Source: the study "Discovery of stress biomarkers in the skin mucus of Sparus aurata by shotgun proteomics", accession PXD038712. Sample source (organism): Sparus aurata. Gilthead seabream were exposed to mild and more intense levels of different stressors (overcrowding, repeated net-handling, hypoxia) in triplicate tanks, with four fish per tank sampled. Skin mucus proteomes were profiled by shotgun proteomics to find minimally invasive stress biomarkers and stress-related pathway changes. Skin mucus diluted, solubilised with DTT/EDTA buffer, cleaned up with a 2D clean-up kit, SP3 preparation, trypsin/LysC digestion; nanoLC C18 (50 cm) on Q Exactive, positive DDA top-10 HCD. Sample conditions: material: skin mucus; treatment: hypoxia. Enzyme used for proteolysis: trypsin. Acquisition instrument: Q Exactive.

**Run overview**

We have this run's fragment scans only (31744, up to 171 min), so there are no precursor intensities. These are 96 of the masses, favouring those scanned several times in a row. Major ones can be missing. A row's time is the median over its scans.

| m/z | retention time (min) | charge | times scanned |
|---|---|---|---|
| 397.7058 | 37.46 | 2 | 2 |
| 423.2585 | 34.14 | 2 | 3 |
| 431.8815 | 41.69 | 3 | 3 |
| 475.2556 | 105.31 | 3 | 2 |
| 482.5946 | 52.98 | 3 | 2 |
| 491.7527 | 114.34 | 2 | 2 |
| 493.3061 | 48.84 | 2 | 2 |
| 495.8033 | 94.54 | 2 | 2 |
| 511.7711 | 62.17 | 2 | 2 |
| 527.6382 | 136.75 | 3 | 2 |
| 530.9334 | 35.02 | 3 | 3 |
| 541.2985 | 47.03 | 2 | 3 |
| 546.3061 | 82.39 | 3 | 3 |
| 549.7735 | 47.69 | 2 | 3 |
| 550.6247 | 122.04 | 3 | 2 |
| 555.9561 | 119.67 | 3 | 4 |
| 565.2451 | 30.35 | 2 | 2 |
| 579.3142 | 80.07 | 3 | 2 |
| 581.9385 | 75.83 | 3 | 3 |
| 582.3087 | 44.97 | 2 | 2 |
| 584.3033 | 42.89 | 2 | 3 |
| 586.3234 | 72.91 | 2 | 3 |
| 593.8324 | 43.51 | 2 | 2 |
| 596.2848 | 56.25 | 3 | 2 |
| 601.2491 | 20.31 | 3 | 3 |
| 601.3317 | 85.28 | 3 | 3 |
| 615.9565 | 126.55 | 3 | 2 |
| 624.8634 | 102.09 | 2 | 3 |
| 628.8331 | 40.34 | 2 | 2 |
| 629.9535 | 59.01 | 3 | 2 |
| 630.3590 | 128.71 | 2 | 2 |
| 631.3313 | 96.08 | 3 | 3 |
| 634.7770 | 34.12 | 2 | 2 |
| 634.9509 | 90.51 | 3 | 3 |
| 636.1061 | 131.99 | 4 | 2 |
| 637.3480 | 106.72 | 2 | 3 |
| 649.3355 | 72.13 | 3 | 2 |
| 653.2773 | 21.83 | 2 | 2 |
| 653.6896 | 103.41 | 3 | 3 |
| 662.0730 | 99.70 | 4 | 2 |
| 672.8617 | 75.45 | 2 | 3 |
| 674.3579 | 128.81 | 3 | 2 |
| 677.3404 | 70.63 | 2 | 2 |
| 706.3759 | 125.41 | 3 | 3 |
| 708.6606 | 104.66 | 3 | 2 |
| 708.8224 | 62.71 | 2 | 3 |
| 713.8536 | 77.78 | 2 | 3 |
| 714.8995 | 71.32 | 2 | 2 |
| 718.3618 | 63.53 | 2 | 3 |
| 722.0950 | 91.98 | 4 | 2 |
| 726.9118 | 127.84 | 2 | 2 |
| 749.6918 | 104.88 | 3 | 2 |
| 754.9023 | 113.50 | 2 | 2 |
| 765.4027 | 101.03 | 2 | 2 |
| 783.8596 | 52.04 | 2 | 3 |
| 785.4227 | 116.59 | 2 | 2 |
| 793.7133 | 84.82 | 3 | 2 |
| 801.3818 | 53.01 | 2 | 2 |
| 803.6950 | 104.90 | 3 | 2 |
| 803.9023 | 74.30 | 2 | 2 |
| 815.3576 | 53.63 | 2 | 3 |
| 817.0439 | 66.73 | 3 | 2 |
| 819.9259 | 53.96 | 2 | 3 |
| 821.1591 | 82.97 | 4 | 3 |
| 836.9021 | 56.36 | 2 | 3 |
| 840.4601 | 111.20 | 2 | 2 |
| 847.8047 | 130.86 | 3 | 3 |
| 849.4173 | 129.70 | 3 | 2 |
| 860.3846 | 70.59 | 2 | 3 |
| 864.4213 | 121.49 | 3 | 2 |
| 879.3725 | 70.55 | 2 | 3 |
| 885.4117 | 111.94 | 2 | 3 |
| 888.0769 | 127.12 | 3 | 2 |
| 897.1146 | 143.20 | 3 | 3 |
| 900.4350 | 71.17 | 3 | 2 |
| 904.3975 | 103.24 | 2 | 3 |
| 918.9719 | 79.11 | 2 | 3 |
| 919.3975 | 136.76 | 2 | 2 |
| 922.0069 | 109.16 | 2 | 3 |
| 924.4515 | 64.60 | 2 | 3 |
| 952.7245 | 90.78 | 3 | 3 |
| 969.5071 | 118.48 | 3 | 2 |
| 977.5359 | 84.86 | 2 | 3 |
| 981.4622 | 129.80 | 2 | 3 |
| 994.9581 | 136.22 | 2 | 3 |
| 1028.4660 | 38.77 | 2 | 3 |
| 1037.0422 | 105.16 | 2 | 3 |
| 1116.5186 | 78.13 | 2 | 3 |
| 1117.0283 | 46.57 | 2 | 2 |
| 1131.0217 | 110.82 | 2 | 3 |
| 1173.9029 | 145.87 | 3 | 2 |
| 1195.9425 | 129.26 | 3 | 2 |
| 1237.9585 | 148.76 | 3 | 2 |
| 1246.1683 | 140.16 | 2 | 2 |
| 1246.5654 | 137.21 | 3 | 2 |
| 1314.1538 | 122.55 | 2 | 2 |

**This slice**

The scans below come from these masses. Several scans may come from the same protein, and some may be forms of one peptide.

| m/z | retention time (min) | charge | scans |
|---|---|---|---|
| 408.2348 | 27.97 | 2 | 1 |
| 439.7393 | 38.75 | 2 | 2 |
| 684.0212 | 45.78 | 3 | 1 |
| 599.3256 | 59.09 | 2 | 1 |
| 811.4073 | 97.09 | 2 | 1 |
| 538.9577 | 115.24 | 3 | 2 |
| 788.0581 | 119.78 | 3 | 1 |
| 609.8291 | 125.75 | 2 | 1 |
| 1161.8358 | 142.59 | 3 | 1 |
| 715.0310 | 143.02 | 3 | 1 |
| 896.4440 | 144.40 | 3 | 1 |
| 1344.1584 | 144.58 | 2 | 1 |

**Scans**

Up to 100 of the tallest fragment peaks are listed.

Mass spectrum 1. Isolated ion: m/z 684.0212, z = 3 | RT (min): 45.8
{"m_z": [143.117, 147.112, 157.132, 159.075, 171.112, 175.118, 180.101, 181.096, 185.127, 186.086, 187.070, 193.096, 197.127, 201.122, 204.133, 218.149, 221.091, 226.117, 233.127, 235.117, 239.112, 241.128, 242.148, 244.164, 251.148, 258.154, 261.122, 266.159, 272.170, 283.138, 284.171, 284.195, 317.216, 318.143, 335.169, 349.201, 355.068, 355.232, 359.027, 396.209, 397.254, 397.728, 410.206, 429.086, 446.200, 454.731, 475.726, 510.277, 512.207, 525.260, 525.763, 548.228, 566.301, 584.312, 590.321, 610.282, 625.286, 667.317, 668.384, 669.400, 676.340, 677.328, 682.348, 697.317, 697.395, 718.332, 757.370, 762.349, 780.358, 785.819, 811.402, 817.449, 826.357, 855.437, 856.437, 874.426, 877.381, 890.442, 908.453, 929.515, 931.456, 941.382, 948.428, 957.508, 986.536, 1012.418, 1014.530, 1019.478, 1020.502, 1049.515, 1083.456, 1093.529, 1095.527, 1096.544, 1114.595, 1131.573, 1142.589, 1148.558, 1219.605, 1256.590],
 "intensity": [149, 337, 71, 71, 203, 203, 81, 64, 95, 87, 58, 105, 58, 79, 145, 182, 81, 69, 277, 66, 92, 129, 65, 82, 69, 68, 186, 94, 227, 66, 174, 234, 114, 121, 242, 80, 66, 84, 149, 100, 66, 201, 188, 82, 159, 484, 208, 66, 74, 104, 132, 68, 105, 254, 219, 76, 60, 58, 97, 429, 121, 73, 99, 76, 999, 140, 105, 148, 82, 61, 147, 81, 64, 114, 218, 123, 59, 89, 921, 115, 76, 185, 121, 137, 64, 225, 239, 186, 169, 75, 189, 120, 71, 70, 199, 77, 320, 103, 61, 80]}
Top hit: TRPGATLPYGQPGQNDIHK
Probability: 0.99
Source protein: SHC-transforming protein 1 (SHC1, A0A671WEU5)
Peak assignments: y1 (147.112), internal-PGA (226.117), b2-17 (241.128), b2 (258.154), y2-18 (266.159), internal-GQP (283.138), y2 (284.171), internal-PYG (318.143), b7(2+) (349.201), y3 (397.254), b8(2+) (397.728), internal-PYGQ (446.200), y8(2+) (454.731), internal-PGQND (512.207), b6-18 (566.301), b6 (584.312), internal-PGQNDI (625.286), a7 (669.400), y12(2+) (677.328), b7 (697.395), y7 (811.402), y8-18 (890.442), y8 (908.453), a9 (929.515), b9 (957.508), a10 (986.536), b10 (1014.530), y9-17 (1019.478), y10 (1093.529), a11 (1114.595), b11 (1142.589), y11 (1256.590)

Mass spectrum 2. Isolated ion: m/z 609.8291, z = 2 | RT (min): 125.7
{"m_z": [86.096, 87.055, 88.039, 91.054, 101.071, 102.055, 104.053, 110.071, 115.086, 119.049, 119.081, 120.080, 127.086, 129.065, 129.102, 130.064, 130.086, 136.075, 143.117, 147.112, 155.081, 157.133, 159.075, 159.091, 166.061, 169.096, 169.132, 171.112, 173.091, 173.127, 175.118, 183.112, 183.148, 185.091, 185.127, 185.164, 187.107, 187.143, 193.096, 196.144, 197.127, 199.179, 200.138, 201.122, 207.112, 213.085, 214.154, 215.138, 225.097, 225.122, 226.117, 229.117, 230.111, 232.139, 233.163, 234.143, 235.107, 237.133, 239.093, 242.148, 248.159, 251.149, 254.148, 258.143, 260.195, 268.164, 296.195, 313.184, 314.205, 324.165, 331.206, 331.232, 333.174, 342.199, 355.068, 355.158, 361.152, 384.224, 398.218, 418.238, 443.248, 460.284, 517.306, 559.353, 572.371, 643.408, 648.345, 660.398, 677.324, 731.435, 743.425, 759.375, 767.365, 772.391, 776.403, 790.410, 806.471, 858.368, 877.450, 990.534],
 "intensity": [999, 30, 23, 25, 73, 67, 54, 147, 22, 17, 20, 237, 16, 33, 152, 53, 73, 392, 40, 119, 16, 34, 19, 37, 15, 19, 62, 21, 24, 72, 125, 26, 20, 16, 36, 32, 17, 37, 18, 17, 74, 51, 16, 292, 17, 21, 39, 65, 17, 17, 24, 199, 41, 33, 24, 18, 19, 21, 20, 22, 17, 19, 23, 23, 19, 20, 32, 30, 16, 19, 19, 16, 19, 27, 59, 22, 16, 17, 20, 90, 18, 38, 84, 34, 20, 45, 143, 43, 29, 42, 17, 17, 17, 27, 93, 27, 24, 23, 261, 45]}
Top hit: DLITQMVSVGR
Probability: 0.99
Source protein: ADP-ribosylation factor-like 9 (arl9, A0A671UW07)
Peak assignments: imm L/I (86.096), a1 (88.039), imm Q (101.071), imm M (104.053), internal-VS-18 (169.096), y1 (175.118), internal-VS (187.107), internal-IT-28 (187.143), internal-IT-18 (197.127), a2 (201.122), internal-IT (215.138), b2 (229.117), internal-TQ (230.111), y2 (232.139), a3 (314.205), y3 (331.206), b3 (342.199), internal-TQM (361.152), y4 (418.238), b4 (443.248), y5 (517.306), y6 (648.345), y7-17 (759.375), y7 (776.403), y8 (877.450), y9 (990.534)

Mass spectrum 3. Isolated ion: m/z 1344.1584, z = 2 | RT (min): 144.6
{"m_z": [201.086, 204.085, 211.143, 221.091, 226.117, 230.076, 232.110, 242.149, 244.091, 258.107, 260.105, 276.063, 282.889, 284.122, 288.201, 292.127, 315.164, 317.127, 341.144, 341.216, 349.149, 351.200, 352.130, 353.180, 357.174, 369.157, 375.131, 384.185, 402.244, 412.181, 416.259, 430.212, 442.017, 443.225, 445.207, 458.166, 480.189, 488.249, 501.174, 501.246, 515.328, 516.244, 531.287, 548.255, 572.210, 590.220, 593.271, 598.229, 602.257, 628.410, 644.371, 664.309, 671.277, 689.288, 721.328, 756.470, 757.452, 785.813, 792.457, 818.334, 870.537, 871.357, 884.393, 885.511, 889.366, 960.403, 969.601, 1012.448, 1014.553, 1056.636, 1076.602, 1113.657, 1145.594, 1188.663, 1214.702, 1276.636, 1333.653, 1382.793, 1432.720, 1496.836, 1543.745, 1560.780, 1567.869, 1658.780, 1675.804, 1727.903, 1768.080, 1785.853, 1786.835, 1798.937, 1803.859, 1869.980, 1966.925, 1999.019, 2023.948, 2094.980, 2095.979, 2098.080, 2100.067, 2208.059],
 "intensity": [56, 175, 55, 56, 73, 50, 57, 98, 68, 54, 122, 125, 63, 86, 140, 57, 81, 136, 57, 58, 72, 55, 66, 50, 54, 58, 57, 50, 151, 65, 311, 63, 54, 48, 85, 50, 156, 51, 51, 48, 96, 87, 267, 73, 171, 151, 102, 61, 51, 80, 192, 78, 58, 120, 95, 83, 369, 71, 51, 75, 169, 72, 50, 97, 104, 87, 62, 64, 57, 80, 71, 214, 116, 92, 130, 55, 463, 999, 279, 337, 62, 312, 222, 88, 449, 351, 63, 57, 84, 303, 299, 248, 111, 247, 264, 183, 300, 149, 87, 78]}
Top hit: DC[+57.0215]VGSAVEAAC[+57.0215]ANPATGSVILLENLR
Probability: 0.99
Source protein: Phosphoglycerate kinase (PGK2, A0A671UGW5)
Peak assignments: internal-EA (201.086), internal-C[+57.0215]V-28 (232.110), internal-EN (244.091), internal-C[+57.0215]V (260.105), b2 (276.063), y2 (288.201), internal-VGSA (315.164), internal-C[+57.0215]VG (317.127), internal-LEN (357.174), b3 (375.131), internal-NPAT (384.185), y3 (402.244), b5-18 (501.174), y4 (531.287), b6-18 (572.210), b6 (590.220), y5 (644.371), b7-18 (671.277), b7 (689.288), y6 (757.452), b8 (818.334), y7 (870.537), b9-18 (871.357), b9 (889.366), b10 (960.403), y8 (969.601), y9 (1056.636), y10 (1113.657), y11 (1214.702), y13 (1382.793), y14 (1496.836), y15 (1567.869), y16 (1727.903), y17 (1798.937), y18 (1869.980), y19 (1999.019), y20 (2098.080)

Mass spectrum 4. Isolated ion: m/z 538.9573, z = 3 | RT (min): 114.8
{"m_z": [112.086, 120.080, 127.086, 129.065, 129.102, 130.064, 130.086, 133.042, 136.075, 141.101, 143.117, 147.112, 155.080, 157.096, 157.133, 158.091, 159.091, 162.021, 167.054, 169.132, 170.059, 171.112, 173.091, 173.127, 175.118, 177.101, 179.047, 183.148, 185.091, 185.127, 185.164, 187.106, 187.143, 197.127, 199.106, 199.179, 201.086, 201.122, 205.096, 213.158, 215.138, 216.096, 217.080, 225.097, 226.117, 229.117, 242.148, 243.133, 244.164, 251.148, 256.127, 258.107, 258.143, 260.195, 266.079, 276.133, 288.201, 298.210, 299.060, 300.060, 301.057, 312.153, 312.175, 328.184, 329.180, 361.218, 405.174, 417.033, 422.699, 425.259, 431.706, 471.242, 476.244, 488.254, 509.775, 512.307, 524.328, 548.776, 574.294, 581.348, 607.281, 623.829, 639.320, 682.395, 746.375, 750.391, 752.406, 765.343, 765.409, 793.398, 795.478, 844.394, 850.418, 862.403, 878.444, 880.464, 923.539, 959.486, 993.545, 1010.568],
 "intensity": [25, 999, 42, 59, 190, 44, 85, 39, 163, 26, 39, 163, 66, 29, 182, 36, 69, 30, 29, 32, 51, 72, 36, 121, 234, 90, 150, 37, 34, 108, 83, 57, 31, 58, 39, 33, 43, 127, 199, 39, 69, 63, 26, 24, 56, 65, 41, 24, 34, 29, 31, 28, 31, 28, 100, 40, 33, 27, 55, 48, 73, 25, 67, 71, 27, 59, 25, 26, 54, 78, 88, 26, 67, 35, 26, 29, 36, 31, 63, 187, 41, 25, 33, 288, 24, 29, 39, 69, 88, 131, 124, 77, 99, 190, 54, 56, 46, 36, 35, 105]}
Top hit: FGAESLSQLTGVLHR
Probability: 0.99
Source protein: a variant or close relative of Globoside alpha-1,3-N-acetylgalactosaminyltransferase 1-like (LOC115580400, A0A671YBV5)
Peak assignments: imm R-17 (112.086), imm F (120.080), y1-17 (158.091), y1 (175.118), a2 (177.101), b2 (205.096), internal-GAE (258.107), internal-TGV (258.143), b3 (276.133), y2 (312.175), internal-LSQ (329.180), b4 (405.174), y3 (425.259), y4 (524.328), y5 (581.348), y6 (682.395), y7 (795.478), y8 (923.539), y9-17 (993.545), y9 (1010.568)

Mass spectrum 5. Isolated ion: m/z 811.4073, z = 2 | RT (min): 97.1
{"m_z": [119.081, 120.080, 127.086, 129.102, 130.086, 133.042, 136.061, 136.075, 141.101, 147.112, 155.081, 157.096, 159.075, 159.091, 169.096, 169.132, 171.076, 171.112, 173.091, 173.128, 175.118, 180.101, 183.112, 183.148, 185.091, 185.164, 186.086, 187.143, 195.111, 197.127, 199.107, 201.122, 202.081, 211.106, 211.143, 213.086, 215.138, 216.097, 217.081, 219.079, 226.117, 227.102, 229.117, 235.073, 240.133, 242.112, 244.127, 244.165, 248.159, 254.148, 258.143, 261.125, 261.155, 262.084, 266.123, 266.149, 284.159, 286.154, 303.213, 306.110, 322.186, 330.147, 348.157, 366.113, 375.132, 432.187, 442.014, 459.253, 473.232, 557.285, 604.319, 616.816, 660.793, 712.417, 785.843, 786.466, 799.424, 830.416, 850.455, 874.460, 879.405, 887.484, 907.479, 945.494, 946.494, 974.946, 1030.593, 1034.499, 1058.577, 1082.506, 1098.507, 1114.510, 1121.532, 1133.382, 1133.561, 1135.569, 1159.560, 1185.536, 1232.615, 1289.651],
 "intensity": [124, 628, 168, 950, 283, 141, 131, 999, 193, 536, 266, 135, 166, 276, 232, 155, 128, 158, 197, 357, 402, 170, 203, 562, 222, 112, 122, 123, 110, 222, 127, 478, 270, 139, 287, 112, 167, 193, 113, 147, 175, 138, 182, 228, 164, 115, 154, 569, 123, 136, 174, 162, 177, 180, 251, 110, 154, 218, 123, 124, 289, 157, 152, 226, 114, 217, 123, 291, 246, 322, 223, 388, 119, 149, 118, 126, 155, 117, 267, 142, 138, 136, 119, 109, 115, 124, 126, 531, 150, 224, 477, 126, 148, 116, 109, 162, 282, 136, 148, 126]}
Top hit: APYGPPMGPPVPPGMR via the M+1 peak
Probability: 0.90
Source protein: Splicing factor 3B subunit 4 (SF3B4, A0A671TLM4)
Peak assignments: imm Y (136.075), a2 (141.101), b2 (169.096), y1 (175.118), y5 (557.285), y12(2+) (616.816), y8 (850.455), y9 (907.479), y11 (1135.569), y12 (1232.615), y13 (1289.651)

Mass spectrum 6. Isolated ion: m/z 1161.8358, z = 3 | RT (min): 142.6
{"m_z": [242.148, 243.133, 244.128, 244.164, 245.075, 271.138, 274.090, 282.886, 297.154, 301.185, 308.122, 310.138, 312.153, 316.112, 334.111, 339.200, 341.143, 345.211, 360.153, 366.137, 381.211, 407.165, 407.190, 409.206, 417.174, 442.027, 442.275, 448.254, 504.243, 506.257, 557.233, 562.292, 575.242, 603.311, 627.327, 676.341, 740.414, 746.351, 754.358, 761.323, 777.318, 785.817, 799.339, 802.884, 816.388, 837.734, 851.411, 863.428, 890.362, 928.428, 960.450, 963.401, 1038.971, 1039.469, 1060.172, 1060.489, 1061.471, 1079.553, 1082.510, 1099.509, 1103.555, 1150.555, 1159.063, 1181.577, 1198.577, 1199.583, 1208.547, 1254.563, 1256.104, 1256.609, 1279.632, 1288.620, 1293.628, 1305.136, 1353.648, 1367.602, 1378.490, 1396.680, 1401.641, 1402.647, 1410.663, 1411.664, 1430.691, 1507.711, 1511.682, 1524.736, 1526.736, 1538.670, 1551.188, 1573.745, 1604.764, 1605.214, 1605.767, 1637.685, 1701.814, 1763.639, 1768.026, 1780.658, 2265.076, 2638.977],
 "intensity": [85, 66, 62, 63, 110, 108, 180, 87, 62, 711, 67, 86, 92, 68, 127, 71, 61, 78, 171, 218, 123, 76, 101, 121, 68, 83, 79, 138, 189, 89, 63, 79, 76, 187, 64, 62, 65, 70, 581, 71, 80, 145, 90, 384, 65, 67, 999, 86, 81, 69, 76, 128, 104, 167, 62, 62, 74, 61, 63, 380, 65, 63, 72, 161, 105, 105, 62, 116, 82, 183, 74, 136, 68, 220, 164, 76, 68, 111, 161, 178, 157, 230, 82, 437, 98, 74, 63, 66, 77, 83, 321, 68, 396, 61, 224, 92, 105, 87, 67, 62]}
Top hit: MAPFDGSAWEEEDDEAPPPPDVPYYNNFPGK via the M+2 peak
Probability: 0.90
Source protein: SHC-transforming protein 1 (SHC1, A0A671WEU5)
Peak assignments: y3 (301.185), internal-PPD (310.138), internal-PDV (312.153), internal-DEA (316.112), internal-PFD (360.153), internal-PPPD (407.190), internal-PPDV (409.206), internal-PFDG (417.174), y4 (448.254), internal-PPPPD (504.243), internal-PPPDV (506.257), y5 (562.292), internal-PFDGSA (575.242), internal-PPPPDV (603.311), y6 (676.341), y13(2+) (754.358), b8 (777.318), internal-PYYNNF (799.339), y14(2+) (802.884), y15(2+) (851.411), b9 (963.401), y9 (1099.509), y10 (1198.577), y10 13C (1199.583), y12 (1410.663), y12 13C (1411.664), y13 (1507.711), y14 (1604.764), y14 13C (1605.767), y15 (1701.814), b16 (1780.658)

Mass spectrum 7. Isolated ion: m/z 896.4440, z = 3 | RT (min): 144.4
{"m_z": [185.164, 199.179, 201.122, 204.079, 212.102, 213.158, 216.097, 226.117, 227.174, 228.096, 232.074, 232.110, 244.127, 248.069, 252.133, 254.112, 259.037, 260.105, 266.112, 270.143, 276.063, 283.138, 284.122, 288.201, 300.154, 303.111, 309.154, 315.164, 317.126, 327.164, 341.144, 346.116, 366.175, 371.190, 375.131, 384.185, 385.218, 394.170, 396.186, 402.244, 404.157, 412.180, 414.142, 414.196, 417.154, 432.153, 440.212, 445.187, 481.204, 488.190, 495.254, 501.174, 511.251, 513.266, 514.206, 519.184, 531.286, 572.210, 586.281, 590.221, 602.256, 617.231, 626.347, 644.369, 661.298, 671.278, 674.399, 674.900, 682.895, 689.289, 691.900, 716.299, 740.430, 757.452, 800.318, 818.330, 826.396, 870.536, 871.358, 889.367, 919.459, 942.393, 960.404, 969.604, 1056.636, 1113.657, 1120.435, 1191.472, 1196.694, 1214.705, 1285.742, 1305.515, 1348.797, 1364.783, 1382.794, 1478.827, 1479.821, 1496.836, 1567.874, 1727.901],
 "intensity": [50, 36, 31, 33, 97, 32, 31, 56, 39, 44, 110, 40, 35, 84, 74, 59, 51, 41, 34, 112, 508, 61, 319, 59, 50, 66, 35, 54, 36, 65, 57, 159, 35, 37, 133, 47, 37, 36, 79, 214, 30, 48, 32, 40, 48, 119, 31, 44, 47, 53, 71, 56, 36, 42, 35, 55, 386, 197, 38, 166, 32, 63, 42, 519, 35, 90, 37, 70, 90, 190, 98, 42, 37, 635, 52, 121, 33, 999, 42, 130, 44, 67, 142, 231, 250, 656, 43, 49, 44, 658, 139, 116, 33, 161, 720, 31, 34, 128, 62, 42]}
The same neutral mass as scan 3, at another charge and at about the same time. Recurring here: scan 3's y8, y9, y10, y11, y13, y14, y15 and y16.
Top hit: DC[+57.0215]VGSAVEAAC[+57.0215]ANPATGSVILLENLR
Probability: 0.99
Source protein: Phosphoglycerate kinase (PGK2, A0A671UGW5)
Peak assignments: internal-VI-28 (185.164), internal-IL-28 (199.179), internal-AC[+57.0215]-28 (204.079), internal-NP (212.102), internal-VI (213.158), internal-GSA (216.097), internal-VGS-18 (226.117), internal-IL (227.174), internal-AC[+57.0215] (232.074), internal-C[+57.0215]V-28 (232.110), internal-VGS (244.127), a2 (248.069), internal-PAT-18 (252.133), internal-C[+57.0215]V (260.105), internal-PAT (270.143), b2 (276.063), internal-ANP (283.138), y2 (288.201), internal-AVE (300.154), internal-AAC[+57.0215] (303.111), internal-VGSA (315.164), internal-C[+57.0215]VG (317.126), internal-PATG (327.164), internal-C[+57.0215]AN (346.116), internal-AVEA (371.190), b3 (375.131), internal-NPAT (384.185), y3-17 (385.218), y3 (402.244), a4 (404.157), b4-18 (414.142), internal-PATGS (414.196), internal-AC[+57.0215]AN (417.154), b4 (432.153), b5-18 (501.174), internal-PATGSV (513.266), b5 (519.184), y4 (531.286), b6-18 (572.210), b6 (590.221), y5 (644.369), a7 (661.298), b7-18 (671.278), y13-18(2+) (682.895), b7 (689.289), y13(2+) (691.900), y6-17 (740.430), y6 (757.452), b8-18 (800.318), b8 (818.330), y7 (870.536), b9-18 (871.358), b9 (889.367), b10-18 (942.393), b10 (960.404), y8 (969.604), y9 (1056.636), y10 (1113.657), b11 (1120.435), b12 (1191.472), y11-18 (1196.694), y11 (1214.705), y12 (1285.742), b13 (1305.515), y13-18 (1364.783), y13 (1382.794), y14-18 (1478.827), y14-17 (1479.821), y14 (1496.836), y15 (1567.874), y16 (1727.901)

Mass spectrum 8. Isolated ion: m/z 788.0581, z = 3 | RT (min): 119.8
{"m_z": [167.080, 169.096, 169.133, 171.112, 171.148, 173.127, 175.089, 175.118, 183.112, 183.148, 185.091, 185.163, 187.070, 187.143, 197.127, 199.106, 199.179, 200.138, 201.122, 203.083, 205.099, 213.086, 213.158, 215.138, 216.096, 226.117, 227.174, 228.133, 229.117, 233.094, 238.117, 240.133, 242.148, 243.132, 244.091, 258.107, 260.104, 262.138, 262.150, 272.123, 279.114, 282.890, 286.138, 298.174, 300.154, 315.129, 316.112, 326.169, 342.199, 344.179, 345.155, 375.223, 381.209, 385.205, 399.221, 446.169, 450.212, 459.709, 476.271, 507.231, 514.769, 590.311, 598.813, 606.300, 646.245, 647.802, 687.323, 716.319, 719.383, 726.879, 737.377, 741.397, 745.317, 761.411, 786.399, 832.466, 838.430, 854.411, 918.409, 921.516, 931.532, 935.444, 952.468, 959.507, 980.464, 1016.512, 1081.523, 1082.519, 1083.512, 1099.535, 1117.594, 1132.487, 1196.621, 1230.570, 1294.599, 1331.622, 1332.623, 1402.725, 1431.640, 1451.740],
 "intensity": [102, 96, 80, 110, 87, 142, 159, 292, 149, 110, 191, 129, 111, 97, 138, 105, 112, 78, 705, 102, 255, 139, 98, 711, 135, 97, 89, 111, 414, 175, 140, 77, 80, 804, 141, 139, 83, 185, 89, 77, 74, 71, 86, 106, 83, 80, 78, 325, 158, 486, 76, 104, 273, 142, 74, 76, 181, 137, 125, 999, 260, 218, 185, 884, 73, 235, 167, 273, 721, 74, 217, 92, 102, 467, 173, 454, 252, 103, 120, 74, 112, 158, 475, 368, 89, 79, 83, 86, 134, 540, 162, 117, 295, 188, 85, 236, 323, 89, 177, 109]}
Top hit: AMQDAEVSKGDIGEVLLVGGMSR
Probability: 0.90
Source protein: Stress-70 protein, mitochondrial (HSPA9, A0A671VRA1)
Peak assignments: a2 (175.089), y1 (175.118), b2 (203.083), y2 (262.150), internal-GDI (286.138), internal-AEV (300.154), internal-QDA (315.129), internal-DAE (316.112), internal-EVL (342.199), internal-VGGM (345.155), internal-IGEV (399.221), b4 (446.169), y4 (450.212), y5 (507.231), y6 (606.300), b6 (646.245), b14(2+) (716.319), y7 (719.383), b7 (745.317), y8 (832.466), y9 (931.532), y20(2+) (1016.512), y11 (1117.594), b11 (1132.487), y14 (1402.725), b14 (1431.640)
Probably mixed in: LETMFNTFNTLDK [z=2] - b2 (243.132), y2 (262.138), b3 (344.179), y3 (375.223), y4 (476.271), y5 (590.311), y6 (737.377), y7 (838.430), y8 (952.468), y9 (1099.535), y10 (1230.570), y11 (1331.622)

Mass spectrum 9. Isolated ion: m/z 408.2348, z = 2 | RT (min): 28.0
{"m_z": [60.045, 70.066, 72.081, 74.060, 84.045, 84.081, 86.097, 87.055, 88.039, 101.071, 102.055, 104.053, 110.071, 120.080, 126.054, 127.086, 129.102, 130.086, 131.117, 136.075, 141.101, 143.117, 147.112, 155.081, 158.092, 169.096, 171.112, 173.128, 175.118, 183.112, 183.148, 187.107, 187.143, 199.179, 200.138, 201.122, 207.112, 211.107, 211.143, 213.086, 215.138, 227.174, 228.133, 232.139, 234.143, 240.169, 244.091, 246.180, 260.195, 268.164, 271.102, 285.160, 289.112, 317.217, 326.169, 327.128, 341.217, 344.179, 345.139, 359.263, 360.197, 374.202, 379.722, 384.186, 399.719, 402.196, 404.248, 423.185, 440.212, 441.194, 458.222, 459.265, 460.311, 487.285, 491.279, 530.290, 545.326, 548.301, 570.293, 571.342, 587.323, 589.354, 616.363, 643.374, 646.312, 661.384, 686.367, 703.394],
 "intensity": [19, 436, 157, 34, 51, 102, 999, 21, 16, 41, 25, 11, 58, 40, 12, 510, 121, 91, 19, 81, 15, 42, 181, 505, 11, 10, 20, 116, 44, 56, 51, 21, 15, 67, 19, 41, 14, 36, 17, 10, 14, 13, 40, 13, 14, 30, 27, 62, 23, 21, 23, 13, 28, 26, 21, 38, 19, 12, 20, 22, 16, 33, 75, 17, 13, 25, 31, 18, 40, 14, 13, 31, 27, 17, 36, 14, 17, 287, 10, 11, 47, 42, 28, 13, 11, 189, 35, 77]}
Top hit: GPLGSSGIK
Probability: 0.99
Source protein: Translation machinery associated 7 homolog (tma7, A0A671UFT7)
Peak assignments: imm S (60.045), imm P (70.066), imm K-17 (84.081), imm L/I (86.097), a2 (127.086), y1-18 (129.102), y1-17 (130.086), internal-LG-28 (143.117), y1 (147.112), b2 (155.081), internal-LG (171.112), internal-PL-28 (183.148), internal-PL (211.143), a3 (240.169), y2 (260.195), b3 (268.164), internal-GSSG (289.112), y3 (317.217), y8(2+) (379.722), precursor-17(2+) (399.719), y4 (404.248), y5 (491.279), y6-18 (530.290), y6 (548.301), y7-18 (643.374), y7 (661.384)
Probably mixed in: LNETIVK [z=2] - b2 (228.133), y2 (246.180), y3 (359.263), b4 (458.222), y4 (460.311), y5 (589.354), y6 (703.394)

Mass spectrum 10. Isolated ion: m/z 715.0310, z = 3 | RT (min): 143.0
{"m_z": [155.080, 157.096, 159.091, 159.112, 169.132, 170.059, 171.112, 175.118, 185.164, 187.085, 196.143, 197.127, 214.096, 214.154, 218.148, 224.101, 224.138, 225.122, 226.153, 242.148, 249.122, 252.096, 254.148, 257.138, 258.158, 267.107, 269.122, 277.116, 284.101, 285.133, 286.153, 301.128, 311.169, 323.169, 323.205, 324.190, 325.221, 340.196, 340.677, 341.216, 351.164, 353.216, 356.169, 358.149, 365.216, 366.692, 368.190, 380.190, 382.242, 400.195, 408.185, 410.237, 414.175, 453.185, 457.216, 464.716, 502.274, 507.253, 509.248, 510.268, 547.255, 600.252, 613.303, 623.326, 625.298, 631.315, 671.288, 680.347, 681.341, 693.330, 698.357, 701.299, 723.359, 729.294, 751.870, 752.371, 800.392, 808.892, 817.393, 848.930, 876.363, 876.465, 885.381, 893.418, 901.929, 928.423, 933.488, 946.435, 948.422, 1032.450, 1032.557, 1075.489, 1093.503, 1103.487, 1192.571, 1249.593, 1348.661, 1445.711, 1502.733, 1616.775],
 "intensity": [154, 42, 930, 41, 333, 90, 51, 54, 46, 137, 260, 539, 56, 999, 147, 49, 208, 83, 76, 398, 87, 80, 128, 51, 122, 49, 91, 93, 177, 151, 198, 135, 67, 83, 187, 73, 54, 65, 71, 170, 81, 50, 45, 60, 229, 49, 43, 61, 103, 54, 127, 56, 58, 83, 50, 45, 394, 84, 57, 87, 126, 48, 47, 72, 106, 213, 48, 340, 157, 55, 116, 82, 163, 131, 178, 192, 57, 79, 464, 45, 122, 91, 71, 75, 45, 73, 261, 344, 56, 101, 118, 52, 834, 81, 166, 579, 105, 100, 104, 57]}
Top hit: QIVWNGPVGVFEWEHFAK
Probability: 0.99
Source protein: Phosphoglycerate kinase (PGK2, A0A671UGW5)
Peak assignments: internal-GP (155.080), internal-VG (157.096), imm W (159.091), internal-PV-28 (169.132), internal-PV (197.127), a2 (214.154), y2 (218.148), b2-18 (224.138), b2-17 (225.122), b2 (242.148), internal-FE-28 (249.122), internal-GPV (254.148), internal-HF-28 (257.138), internal-VW-28 (258.158), internal-EH (267.107), internal-NGP (269.122), internal-FE (277.116), internal-HF (285.133), internal-VW (286.153), internal-WN (301.128), internal-GPVG (311.169), b3-18 (323.205), b3-17 (324.190), b3 (341.216), internal-PVGV (353.216), internal-HFA (356.169), internal-WNG (358.149), y3 (365.216), internal-NGPV (368.190), y6-18(2+) (400.195), internal-EHF (414.175), internal-WEH (453.185), internal-VWNG (457.216), y7-18(2+) (464.716), y4 (502.274), b4-17 (510.268), y8(2+) (547.255), internal-WEHF (600.252), y5-18 (613.303), b5-18 (623.326), y10(2+) (625.298), y5 (631.315), b6-18 (680.347), b6 (698.357), y12(2+) (723.359), y13(2+) (751.870), y13(2+) 13C (752.371), y14(2+) (808.892), y6 (817.393), b8-18 (876.465), y15-17(2+) (893.418), y15(2+) (901.929), y7-18 (928.423), b9-18 (933.488), y7 (946.435), b10-18 (1032.557), y8-18 (1075.489), y8 (1093.503), y9 (1192.571), y10 (1249.593), y11 (1348.661), y12 (1445.711), y13 (1502.733), y14 (1616.775)

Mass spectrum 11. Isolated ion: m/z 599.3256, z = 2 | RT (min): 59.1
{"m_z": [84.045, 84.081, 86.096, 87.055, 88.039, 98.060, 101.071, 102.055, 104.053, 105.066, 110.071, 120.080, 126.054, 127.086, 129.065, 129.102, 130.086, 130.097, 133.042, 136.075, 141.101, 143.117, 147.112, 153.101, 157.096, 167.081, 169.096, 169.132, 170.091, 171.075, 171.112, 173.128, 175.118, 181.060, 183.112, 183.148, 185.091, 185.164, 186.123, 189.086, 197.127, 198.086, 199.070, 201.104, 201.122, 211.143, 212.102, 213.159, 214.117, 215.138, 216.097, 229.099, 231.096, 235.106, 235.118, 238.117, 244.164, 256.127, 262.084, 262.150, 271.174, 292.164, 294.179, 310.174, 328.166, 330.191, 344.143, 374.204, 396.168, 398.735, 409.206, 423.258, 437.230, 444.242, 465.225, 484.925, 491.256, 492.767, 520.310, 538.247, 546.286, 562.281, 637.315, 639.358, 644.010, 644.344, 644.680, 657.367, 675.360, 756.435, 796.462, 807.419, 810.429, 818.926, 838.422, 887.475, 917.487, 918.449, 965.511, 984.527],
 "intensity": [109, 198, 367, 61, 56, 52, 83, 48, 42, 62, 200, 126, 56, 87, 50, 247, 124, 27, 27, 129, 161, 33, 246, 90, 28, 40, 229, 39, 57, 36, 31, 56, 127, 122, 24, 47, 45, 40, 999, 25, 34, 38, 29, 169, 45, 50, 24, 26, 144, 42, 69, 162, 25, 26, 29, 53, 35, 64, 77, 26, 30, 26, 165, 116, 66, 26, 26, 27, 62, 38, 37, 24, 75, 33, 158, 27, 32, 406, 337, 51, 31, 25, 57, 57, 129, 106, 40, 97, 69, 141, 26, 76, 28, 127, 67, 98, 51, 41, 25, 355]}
Top hit: NVPMVHPLYK
Probability: 0.99
Source protein: Arachidonate 12-lipoxygenase, 12R-type-like (LOC115592157, A0A671WZH0)
Peak assignments: imm K-17 (84.081), imm L/I (86.096), a1 (87.055), imm M (104.053), imm H (110.071), y1-18 (129.102), y1-17 (130.086), imm Y (136.075), y1 (147.112), internal-VP-28 (169.132), internal-PL-28 (183.148), a2 (186.123), internal-VP (197.127), internal-PM-28 (201.104), internal-PL (211.143), b2 (214.117), internal-PM (229.099), internal-HP (235.118), y2-18 (292.164), y2 (310.174), internal-VPM (328.166), internal-PLY (374.204), y3 (423.258), y7(2+) (444.242), internal-PMVH (465.225), y8(2+) (492.767), y4 (520.310), internal-PMVHP (562.281), y5 (657.367), internal-PMVHPL (675.360), y6 (756.435), y7 (887.475), y8 (984.527)
Probably mixed in: NM[+15.9949]QGLVEDFK [z=2] - b2 (262.084), y2 (294.179), y3 (409.206), y4 (538.247), y5 (637.315), y7 (807.419)

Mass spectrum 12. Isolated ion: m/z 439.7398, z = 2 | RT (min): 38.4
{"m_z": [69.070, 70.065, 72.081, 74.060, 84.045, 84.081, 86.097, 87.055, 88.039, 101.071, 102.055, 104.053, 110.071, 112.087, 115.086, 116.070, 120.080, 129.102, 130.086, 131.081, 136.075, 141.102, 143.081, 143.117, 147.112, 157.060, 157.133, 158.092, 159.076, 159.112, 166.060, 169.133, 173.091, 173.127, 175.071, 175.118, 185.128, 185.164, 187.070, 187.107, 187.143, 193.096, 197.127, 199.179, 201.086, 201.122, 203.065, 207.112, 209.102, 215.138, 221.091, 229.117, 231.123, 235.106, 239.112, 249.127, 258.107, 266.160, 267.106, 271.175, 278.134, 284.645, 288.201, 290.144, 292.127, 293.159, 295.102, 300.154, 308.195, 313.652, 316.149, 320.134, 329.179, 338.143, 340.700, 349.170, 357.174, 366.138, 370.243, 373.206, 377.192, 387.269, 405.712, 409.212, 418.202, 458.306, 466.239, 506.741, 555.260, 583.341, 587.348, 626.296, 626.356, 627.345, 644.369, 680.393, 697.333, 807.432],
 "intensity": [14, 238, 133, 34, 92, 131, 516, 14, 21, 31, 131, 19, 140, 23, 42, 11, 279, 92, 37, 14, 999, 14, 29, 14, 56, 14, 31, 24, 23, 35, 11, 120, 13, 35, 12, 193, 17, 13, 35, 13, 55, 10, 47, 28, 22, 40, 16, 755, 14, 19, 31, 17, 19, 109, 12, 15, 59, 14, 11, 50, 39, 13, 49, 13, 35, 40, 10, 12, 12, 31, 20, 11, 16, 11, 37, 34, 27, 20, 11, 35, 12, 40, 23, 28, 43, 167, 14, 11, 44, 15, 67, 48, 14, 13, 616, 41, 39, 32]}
Top hit: AYGEAVLR
Probability: 0.99
Source protein: Phosphoglycerate kinase (PGK2, A0A671UGW5)
Peak assignments: imm V (72.081), imm E-18 (84.045), imm L/I (86.097), imm E (102.055), imm R-17 (112.087), imm Y (136.075), y1-17 (158.092), internal-GE-28 (159.076), internal-EA-28 (173.091), y1 (175.118), internal-GE (187.070), internal-YG-28 (193.096), internal-EA (201.086), a2 (207.112), internal-YG (221.091), b2 (235.106), internal-GEA (258.107), y2-17 (271.175), y2 (288.201), b3 (292.127), internal-EAV (300.154), internal-GEAV (357.174), y3-17 (370.243), y3 (387.269), y4 (458.306), y5 (587.348), y6-18 (626.356), y6-17 (627.345), y6 (644.369), y7 (807.432)

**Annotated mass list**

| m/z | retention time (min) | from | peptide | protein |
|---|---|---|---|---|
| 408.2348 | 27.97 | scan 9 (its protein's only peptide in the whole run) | GPLGSSGIK | tma7 (rests on one peptide) |
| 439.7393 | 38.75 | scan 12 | AYGEAVLR | PGK2 |
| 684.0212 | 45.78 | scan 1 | TRPGATLPYGQPGQNDIHK | SHC1 |
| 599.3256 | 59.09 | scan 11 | NVPMVHPLYK | Arachidonate 12-lipoxygenase, 12R-type-like (A0A671WZH0) |
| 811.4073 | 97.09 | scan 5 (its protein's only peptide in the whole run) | APYGPPMGPPVPPGMR via the M+1 peak | SF3B4 (rests on one peptide) |
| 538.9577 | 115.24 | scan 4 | FGAESLSQLTGVLHR | a variant or close relative of Globoside alpha-1,3-N-acetylgalactosaminyltransferase 1-like (A0A671YBV5) |
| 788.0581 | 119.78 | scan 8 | AMQDAEVSKGDIGEVLLVGGMSR | HSPA9 |
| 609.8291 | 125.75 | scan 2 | DLITQMVSVGR | arl9 |
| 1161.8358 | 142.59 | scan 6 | MAPFDGSAWEEEDDEAPPPPDVPYYNNFPGK via the M+2 peak | SHC1 |
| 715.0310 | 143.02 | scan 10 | QIVWNGPVGVFEWEHFAK | PGK2 |
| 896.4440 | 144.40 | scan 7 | DC[+57.0215]VGSAVEAAC[+57.0215]ANPATGSVILLENLR | PGK2 |
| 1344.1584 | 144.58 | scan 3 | DC[+57.0215]VGSAVEAAC[+57.0215]ANPATGSVILLENLR | PGK2 |

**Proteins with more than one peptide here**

- Scans 1 and 6: 2 peptides of SHC-transforming protein 1 (SHC1, A0A671WEU5). These scans cover residues 344-374 and 386-404 of its 571 residues.
- Scans 3, 7, 10 and 12: 3 peptides of Phosphoglycerate kinase (PGK2, A0A671UGW5). These scans cover residues 98-123, 324-331 and 334-351 of its 418 residues.